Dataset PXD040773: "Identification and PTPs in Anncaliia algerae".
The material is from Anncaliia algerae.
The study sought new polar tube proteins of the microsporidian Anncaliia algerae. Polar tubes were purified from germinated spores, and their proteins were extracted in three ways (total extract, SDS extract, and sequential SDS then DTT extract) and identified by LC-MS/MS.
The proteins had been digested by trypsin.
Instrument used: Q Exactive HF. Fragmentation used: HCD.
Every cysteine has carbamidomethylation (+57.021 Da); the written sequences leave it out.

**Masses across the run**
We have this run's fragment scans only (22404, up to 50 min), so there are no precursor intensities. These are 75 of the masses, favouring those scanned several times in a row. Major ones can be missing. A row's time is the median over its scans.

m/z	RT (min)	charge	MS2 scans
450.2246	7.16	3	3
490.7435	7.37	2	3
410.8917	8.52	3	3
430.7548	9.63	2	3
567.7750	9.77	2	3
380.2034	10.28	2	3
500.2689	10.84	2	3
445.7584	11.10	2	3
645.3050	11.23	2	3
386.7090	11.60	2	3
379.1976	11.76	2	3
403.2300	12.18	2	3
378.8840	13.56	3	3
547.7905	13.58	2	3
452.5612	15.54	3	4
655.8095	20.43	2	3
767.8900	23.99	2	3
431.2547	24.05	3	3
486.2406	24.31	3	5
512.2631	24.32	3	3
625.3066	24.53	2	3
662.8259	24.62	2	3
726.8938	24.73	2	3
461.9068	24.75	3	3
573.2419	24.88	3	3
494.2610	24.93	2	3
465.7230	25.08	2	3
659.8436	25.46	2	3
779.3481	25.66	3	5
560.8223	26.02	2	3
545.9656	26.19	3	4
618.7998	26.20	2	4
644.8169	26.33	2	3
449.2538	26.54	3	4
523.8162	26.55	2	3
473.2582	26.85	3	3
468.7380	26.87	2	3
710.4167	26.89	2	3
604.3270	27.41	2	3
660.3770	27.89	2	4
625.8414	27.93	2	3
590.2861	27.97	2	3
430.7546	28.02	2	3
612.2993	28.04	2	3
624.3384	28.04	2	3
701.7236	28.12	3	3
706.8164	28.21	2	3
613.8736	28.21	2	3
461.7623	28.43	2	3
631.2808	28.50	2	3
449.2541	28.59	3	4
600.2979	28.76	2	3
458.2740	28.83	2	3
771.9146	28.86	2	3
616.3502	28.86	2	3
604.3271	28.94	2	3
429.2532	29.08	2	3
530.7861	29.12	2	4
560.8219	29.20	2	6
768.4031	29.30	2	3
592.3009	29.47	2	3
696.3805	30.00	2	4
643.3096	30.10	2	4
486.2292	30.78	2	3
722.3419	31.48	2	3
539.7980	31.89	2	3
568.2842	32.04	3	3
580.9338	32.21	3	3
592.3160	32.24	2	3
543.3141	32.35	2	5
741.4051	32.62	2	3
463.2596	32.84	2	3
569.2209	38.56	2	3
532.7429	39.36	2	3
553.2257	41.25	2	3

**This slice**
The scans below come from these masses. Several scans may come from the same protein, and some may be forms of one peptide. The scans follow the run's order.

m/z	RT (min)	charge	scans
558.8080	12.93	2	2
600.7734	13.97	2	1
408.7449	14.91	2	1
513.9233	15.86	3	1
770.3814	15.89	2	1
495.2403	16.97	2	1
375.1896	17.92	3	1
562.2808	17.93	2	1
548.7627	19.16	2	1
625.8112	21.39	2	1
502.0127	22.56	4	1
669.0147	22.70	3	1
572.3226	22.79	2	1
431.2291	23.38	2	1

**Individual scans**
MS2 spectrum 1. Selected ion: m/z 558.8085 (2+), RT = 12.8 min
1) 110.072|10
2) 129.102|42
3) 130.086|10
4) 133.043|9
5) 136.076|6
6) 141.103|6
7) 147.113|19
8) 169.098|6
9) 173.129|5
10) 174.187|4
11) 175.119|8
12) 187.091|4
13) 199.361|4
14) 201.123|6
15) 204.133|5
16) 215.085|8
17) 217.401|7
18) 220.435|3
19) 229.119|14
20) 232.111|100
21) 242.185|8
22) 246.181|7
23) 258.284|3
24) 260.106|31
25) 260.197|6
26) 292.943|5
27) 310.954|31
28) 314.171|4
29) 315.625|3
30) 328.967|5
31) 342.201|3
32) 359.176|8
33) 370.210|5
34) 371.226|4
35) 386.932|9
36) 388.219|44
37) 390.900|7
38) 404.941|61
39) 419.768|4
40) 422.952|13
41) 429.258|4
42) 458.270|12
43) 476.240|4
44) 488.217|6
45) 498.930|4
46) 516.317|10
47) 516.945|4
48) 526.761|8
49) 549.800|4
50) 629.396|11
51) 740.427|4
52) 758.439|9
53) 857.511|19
Hits:
- CVVEIKPSGK	secure, 99%
Marked peaks: a2 232.111, y4 388.219, y1-H2O 129.102, b2 260.106, y8 857.511, y1 147.113, internal VE 229.119, y6 629.396, y1-NH3 130.086, y5 516.317, a1 133.043, y7 758.439, internal IK 242.185, b3 359.176, internal VE-CO 201.123, b4 488.217, y2 204.133, y4-H2O 370.210, prec-H2O^2 549.800, y8^2 429.258, internal EIK 371.226, y7-H2O 740.427, internal VEI 342.201

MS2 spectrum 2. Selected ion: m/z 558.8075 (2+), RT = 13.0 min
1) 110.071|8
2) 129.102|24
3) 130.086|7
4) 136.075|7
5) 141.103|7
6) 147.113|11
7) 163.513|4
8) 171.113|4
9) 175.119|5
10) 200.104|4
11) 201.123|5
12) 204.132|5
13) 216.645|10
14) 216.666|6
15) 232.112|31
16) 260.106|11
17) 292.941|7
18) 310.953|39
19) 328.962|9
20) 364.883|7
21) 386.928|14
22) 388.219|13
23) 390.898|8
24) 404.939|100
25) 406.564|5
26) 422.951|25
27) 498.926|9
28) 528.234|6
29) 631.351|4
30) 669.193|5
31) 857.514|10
Same precursor as scan 1 and at about the same time. Recurring here: that scan's b2, y1, y2, y4 and y8.
Hits:
- CVVEIKPSGK	probable, 90%
Marked peaks: a2 232.112, y1-H2O 129.102, y4 388.219, b2 260.106, y1 147.113, y8 857.514, y1-NH3 130.086, y2 204.132

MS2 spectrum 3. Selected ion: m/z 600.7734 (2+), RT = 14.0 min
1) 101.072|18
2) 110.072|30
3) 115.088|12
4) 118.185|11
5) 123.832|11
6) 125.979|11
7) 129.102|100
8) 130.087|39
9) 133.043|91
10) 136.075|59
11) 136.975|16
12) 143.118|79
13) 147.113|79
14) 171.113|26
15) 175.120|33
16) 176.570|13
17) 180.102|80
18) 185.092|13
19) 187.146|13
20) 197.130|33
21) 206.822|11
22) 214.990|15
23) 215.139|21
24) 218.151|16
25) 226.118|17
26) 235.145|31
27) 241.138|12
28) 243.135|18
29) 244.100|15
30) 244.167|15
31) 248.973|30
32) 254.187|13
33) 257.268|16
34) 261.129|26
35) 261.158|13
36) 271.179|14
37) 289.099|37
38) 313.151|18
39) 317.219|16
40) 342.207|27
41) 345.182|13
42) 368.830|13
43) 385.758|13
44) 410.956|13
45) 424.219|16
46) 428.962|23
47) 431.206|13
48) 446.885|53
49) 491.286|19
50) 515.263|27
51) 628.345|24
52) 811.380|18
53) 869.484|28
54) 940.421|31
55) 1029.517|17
Hits:
- LM[Oxidation]ENLCYNK	favoured, 80%
Marked peaks: y1-H2O 129.102, imm C(cam) 133.043, y1 147.113, imm Y 136.075, y1-NH3 130.087, b2-CH4SO 197.130, y7 940.421, b2 261.129, y6 811.380, y3 424.219, y2 261.158

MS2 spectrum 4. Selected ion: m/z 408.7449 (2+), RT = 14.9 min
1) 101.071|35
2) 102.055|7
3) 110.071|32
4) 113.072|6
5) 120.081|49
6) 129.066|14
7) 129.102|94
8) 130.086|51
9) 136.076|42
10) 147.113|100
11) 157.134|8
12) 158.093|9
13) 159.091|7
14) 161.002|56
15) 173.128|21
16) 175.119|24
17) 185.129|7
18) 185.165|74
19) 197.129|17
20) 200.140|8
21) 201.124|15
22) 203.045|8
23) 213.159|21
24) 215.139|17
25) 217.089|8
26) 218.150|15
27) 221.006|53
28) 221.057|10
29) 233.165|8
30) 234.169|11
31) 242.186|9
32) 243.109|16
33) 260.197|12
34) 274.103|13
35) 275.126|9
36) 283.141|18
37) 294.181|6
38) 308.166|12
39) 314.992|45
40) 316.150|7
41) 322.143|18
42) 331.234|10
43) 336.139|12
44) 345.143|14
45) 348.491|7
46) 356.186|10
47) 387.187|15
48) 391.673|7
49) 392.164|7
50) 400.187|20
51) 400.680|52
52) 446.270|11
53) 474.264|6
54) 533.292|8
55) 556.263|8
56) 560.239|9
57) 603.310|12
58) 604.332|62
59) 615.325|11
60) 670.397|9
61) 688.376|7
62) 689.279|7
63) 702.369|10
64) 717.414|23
Hits:
- VLASDLAK	probable, 95%
Marked peaks: y1 147.113, y1-H2O 129.102, a2 185.165, y6 604.332, y1-NH3 130.086, y7 717.414, b2 213.159, y2-NH3 201.124, y2 218.150, internal LASD 387.187, internal ASD 274.103, y3 331.234, y5 533.292, y2-H2O 200.140, internal SDL 316.150

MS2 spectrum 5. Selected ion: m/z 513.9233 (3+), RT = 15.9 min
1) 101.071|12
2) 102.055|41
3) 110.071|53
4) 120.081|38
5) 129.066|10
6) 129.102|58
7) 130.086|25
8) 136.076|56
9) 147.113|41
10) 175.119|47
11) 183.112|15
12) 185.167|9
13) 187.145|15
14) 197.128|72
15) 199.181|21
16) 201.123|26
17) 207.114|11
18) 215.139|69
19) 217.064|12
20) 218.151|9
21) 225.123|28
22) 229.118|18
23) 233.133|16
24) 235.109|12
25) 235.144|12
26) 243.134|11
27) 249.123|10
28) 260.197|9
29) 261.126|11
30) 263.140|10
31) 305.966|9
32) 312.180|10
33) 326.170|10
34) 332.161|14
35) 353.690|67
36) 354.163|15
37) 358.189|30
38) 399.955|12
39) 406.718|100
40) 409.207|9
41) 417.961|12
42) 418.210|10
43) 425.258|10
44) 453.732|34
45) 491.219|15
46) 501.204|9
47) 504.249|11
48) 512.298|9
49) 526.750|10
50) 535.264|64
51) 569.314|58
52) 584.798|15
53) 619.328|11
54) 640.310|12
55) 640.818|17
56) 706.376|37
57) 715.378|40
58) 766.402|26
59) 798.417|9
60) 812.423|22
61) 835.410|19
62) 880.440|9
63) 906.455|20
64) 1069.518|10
Hits:
- ELEVYAEHGSLHR	secure, 99%
Marked peaks: a2 215.139, y6^2 353.690, y9^2 535.264, y5 569.314, imm Y 136.076, imm H 110.071, y1 175.119, a1 102.055, y6 706.376, y8^2 453.732, b2-H2O 225.123, internal SL 201.123, y8 906.455, y7 835.410, internal EV 229.118, y11-H2O^2+i 640.818, b3-H2O 354.163, y10^2 584.798, internal SL-H2O 183.112, internal YA 235.109, y11-H2O^2 640.310, internal VY-CO 235.144, b2 243.134, internal YA-CO 207.114, y3 425.258, y9 1069.518, y7^2 418.210, y9-NH3^2 526.750, internal VY 263.140, y2 312.180, y7-H2O^2 409.207, y4 512.298

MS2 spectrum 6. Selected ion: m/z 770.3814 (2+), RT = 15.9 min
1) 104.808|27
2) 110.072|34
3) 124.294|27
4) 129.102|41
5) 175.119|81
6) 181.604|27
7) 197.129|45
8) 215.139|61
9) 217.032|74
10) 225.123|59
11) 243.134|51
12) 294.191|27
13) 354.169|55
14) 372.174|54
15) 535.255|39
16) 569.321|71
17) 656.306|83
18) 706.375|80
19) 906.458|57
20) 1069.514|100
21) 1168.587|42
Same neutral mass as scan 5, at another charge and at about the same time. Shared peaks include scan 5's b2, y1, y5, y6, y8, y9 and y9^2.
Hits:
- ELEVYAEHGSLHR	secure, 99%
Marked peaks: y9 1069.514, y1 175.119, y6 706.375, y5 569.321, a2 215.139, b2-H2O 225.123, y8 906.458, b3-H2O 354.169, b3 372.174, b2 243.134, y10 1168.587, y9^2 535.255, imm H 110.072

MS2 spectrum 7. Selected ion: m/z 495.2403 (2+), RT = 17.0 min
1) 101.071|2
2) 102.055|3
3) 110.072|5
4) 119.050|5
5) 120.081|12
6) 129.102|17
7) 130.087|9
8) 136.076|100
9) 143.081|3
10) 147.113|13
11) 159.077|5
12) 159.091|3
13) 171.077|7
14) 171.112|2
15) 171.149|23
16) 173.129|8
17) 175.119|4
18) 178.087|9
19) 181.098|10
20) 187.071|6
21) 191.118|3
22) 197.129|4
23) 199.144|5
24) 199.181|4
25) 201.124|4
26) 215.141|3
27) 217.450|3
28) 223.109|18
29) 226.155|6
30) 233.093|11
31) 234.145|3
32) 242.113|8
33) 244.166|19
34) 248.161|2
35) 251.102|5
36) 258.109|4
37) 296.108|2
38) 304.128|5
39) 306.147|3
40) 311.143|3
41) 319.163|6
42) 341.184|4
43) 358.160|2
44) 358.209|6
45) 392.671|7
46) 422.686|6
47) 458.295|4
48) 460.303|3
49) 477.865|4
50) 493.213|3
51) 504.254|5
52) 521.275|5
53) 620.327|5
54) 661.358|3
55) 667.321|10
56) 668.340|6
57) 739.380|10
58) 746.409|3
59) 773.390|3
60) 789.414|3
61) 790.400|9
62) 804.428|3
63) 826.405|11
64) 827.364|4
Hits:
- YSAFYNPK	secure, 99%
Marked peaks: imm Y 136.076, y2 244.166, a2 223.109, y1-H2O 129.102, y1 147.113, imm F 120.081, b2-H2O 233.093, y7 826.405, y6 739.380, y1-NH3 130.087, y3 358.209, y2-H2O 226.155, y5 668.340, internal SA 159.077, b2 251.102, b3-H2O 304.128, y4 521.275, y3-NH3 341.184, internal SAF 306.147

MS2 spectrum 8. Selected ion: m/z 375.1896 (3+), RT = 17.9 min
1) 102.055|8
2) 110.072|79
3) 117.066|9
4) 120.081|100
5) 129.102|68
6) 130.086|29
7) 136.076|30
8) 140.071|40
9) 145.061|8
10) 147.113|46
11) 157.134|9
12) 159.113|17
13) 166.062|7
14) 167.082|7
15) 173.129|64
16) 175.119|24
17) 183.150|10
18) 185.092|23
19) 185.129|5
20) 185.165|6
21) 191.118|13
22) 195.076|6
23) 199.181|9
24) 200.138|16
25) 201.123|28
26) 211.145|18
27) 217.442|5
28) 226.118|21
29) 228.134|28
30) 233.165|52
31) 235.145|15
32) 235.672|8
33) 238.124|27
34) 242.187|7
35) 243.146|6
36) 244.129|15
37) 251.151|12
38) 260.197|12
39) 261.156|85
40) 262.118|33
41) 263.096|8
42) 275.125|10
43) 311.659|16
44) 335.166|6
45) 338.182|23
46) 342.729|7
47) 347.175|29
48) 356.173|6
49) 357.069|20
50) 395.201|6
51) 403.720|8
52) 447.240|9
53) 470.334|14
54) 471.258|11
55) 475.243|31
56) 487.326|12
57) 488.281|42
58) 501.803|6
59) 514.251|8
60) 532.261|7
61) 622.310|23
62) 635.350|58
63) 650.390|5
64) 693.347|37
Hits:
- ETSLAFHYR	secure, 99%
Marked peaks: imm F 120.081, imm H 110.072, y5 693.347, y3 475.243, imm Y 136.076, y5^2 347.175, y3^2 238.124, y1 175.119, y4 622.310, y2 338.182, y4^2 311.659, y7^2 447.240, y6^2 403.720, a1 102.055, internal AFH 356.173

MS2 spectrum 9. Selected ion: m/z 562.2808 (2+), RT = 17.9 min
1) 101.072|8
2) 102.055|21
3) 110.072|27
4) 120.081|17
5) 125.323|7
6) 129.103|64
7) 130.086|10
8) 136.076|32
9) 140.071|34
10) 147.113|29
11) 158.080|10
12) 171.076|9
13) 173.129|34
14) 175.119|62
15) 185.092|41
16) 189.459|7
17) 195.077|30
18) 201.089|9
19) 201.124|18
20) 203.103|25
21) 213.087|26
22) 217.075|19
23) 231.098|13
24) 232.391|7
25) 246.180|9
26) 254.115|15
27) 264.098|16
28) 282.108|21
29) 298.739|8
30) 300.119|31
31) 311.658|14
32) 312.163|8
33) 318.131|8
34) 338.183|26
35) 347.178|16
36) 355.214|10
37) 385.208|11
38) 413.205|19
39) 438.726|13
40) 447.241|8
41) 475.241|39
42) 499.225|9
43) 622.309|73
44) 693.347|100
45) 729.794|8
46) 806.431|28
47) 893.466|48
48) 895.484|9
Same neutral mass as scan 8, in a different charge state and at about the same time. Shared peaks include that scan's y1, y2, y3, y4, y4^2, y5, y5^2 and y7^2.
Hits:
- ETSLAFHYR	secure, 99%
Marked peaks: y5 693.347, y4 622.309, y1 175.119, y7 893.466, y3 475.241, internal SL-CO 173.129, imm Y 136.076, b3-H2O 300.119, y6 806.431, imm H 110.072, y2 338.183, b2-H2O 213.087, a2 203.103, a1 102.055, b4-H2O 413.205, internal SL 201.124, imm F 120.081, y5^2 347.178, y4^2 311.658, y7-NH3^2 438.726, b2 231.098, y7^2 447.241, b3 318.131

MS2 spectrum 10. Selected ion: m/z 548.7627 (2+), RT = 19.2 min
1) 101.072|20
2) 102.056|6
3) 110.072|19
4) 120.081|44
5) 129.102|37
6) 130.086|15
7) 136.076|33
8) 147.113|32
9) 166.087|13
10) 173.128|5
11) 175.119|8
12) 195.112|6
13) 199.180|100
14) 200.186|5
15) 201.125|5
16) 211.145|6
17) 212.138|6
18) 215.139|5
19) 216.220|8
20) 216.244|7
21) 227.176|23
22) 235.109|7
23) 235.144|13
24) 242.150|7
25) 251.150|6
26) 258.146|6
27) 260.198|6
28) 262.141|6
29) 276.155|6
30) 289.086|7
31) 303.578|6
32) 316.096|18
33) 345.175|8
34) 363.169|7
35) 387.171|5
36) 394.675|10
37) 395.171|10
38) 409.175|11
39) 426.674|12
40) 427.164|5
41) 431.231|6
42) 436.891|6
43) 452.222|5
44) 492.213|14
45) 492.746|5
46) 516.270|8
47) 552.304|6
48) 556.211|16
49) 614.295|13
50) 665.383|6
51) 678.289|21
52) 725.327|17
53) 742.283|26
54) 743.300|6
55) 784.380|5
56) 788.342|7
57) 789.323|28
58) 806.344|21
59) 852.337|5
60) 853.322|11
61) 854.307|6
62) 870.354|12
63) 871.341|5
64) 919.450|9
Hits:
- IIQWM[Oxidation]M[Oxidation]DK	secure, 99%
Marked peaks: a2 199.180, y1-H2O 129.102, y1 147.113, y5 742.283, b2 227.176, y5-CH4SO 678.289, imm Q 101.072, y4 556.211, y1-NH3 130.086, y7^2 492.213, y6 870.354, y6-H2O^2 426.674, y3 409.175, y6-NH3 853.322, y3-CH4SO 345.175, y2 262.141, y6-H2O 852.337, y6-NH3^2 427.164, a2+i 200.186

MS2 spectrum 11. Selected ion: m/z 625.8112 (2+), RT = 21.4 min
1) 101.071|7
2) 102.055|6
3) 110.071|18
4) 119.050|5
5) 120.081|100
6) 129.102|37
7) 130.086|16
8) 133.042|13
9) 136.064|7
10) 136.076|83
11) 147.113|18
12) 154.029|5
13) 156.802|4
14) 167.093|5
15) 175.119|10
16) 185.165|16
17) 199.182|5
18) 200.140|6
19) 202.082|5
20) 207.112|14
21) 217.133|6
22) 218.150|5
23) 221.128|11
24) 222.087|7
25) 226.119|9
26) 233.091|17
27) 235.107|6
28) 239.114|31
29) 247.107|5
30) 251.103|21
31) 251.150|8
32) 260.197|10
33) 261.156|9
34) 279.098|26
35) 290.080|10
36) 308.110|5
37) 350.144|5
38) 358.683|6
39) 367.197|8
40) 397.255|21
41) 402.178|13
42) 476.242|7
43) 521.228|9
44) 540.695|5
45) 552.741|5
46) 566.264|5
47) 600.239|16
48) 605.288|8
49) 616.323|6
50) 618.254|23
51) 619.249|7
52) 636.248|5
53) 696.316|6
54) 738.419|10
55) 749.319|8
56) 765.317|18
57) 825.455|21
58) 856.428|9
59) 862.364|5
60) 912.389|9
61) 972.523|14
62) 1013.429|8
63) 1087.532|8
Hits:
- YDFSNNIHIK	secure, 98%
Marked peaks: imm F 120.081, imm Y 136.076, y1-H2O 129.102, b2 279.098, a2 251.103, y7 825.455, y3 397.255, y1 147.113, imm H 110.071, y1-NH3 130.086, y8 972.523, internal FS-CO 207.112, y6 738.419, y2 260.197, internal IH 251.150, internal FS 235.107, internal SN 202.082

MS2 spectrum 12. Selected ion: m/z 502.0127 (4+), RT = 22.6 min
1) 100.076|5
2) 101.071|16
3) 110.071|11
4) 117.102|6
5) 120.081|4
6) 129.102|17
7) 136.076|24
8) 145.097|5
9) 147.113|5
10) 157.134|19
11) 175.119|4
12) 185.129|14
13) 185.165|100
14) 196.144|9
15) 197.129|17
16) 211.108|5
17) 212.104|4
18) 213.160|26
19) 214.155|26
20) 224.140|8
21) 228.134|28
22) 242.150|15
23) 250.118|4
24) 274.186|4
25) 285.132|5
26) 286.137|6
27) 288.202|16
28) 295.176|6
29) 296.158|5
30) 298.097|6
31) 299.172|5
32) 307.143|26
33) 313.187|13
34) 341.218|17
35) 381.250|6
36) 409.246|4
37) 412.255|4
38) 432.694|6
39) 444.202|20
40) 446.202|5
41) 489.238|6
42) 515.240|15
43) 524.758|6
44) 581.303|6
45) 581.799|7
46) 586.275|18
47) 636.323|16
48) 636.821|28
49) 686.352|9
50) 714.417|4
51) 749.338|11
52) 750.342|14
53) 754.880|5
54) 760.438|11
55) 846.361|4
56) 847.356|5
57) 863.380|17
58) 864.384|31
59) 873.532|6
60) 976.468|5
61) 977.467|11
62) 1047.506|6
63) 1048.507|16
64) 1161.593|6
Hits:
- ATPNLHVLRPCDEVEVR	probable, 90%
Marked peaks: y10^2 636.821, a3 242.150, imm H 110.071, y11^2 686.352, y12^2 754.880, a2 145.097, y1 175.119, y2 274.186

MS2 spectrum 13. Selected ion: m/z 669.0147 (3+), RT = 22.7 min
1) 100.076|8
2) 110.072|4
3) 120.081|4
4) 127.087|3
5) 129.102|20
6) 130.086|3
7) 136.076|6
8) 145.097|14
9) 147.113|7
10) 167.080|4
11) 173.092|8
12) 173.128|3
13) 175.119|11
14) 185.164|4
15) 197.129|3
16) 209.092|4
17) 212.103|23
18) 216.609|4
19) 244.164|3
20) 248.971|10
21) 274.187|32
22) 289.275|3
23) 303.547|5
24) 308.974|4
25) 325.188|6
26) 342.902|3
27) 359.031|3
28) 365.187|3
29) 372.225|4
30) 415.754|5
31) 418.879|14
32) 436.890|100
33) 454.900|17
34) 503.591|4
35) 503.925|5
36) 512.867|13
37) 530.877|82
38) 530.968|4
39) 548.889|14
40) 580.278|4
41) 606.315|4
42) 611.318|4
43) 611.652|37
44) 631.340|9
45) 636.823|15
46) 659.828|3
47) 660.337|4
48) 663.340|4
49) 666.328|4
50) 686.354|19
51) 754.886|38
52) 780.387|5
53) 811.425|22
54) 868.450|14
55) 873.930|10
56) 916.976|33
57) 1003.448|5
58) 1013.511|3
Same neutral mass as scan 12, in a different charge state and at about the same time. Recurring here: that scan's y1, y2, y10^2, y11^2 and y12^2.
Hits:
- ATPNLHVLRPCDEVEVR	secure, 99%
Marked peaks: y12^2 754.886, y15^3 611.652, y15^2 916.976, y2 274.187, y13^2 811.425, y11^2 686.354, y10^2 636.823, y14^2 868.450, a2 145.097, y1 175.119, y5 631.340, b2 173.092, internal PNL 325.188, y8 1003.448, imm H 110.072, prec-NH3^3 663.340, y9^2 580.278

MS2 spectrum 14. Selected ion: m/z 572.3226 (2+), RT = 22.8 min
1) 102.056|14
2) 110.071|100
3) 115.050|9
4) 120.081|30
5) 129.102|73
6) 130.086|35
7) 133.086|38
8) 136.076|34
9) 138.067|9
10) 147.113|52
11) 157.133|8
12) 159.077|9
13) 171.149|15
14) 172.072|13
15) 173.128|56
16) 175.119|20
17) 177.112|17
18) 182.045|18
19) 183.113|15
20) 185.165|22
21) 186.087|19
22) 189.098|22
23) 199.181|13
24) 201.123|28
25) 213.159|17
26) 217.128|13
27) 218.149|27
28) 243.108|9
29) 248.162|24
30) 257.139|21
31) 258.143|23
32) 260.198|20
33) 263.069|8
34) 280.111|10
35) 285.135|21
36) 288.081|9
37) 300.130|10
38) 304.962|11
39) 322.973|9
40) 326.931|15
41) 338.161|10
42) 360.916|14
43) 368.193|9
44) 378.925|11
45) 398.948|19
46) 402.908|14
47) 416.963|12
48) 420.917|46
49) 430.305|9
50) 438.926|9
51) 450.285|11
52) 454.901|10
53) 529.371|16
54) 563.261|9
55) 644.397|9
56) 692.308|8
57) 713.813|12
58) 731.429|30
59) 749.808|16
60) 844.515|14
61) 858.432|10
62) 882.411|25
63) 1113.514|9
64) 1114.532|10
Hits:
- GGGQLSDVGIIK	secure, 99%
Marked peaks: y1-H2O 129.102, y1 147.113, y1-NH3 130.086, y7 731.429, y2 260.198, y5 529.371, y8 844.515, b3 172.072, b4 300.130, b2 115.050, y4 430.305, y6 644.397

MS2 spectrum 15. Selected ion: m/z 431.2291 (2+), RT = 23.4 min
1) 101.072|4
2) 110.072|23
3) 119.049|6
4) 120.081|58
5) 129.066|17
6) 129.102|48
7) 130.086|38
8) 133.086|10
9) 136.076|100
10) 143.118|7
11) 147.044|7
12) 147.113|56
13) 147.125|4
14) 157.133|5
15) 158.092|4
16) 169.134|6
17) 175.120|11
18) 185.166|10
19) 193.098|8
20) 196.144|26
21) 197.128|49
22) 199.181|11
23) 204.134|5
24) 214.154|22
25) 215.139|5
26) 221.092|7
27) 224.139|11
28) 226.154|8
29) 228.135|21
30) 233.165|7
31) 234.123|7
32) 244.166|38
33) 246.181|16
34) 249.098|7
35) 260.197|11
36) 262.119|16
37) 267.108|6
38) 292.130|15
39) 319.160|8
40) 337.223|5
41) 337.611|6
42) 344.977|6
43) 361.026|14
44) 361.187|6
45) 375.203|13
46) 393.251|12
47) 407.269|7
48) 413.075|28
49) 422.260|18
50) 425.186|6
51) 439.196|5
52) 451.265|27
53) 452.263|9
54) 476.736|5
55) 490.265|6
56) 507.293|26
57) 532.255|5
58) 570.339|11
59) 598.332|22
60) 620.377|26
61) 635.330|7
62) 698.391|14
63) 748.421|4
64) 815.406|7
Hits:
- YGAYFLK	secure, 98%
Marked peaks: imm Y 136.076, imm F 120.081, y1 147.113, y1-H2O 129.102, y1-NH3 130.086, b3 292.130, y6 698.391, y2 260.197, y4 570.339, a2 193.098, b2 221.092, y3 407.269, internal GAYF 439.196

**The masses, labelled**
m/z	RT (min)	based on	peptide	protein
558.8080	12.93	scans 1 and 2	CVVEIKPSGK	Trehalose-phosphatase (A0A059EZB2)
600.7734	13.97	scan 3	LM[Oxidation]ENLCYNK (uncertain)	Trehalose-phosphatase (A0A059EZB2), if the peptide is right
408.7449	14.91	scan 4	VLASDLAK	Trehalose-phosphatase (A0A059EZB2)
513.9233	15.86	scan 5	ELEVYAEHGSLHR	Trehalose-phosphatase (A0A059EZB2)
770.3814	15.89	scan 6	ELEVYAEHGSLHR	Trehalose-phosphatase (A0A059EZB2)
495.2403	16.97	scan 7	YSAFYNPK	Uncharacterized protein (A0A059EX10)
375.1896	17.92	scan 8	ETSLAFHYR	Trehalose-phosphatase (A0A059EZB2)
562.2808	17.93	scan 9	ETSLAFHYR	Trehalose-phosphatase (A0A059EZB2)
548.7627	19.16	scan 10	IIQWM[Oxidation]M[Oxidation]DK	Transketolase-like pyrimidine-binding domain-containing protein (A0A059F1H9)
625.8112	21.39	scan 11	YDFSNNIHIK	Uncharacterized protein (A0A059EX10)
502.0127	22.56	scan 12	ATPNLHVLRPCDEVEVR	Transketolase-like pyrimidine-binding domain-containing protein (A0A059F1H9)
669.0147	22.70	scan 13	ATPNLHVLRPCDEVEVR	Transketolase-like pyrimidine-binding domain-containing protein (A0A059F1H9)
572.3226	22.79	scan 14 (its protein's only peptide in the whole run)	GGGQLSDVGIIK	Alanyl-tRNA synthetase class IIc N-terminal domain-containing protein (A0A059F1N1) (rests on one peptide)
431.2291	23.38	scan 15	YGAYFLK	Transketolase-like pyrimidine-binding domain-containing protein (A0A059F1H9)

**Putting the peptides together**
- Scans 1, 2, 4, 5, 6, 8 and 9: 4 peptides of Trehalose-phosphatase (H312_02554, A0A059EZB2). These scans cover residues 276-283, 551-563, 601-609 and 644-653 of its 724 residues. Scan 3 may belong here too.
- Scans 7 and 11: 2 peptides of Uncharacterized protein (H312_03079, A0A059EX10). These scans cover residues 17-24 and 134-143 of its 312 residues.
- Scans 10, 12, 13 and 15: 3 peptides of Transketolase-like pyrimidine-binding domain-containing protein (H312_01747, A0A059F1H9). These scans cover residues 481-497, 532-538 and 646-653 of its 653 residues.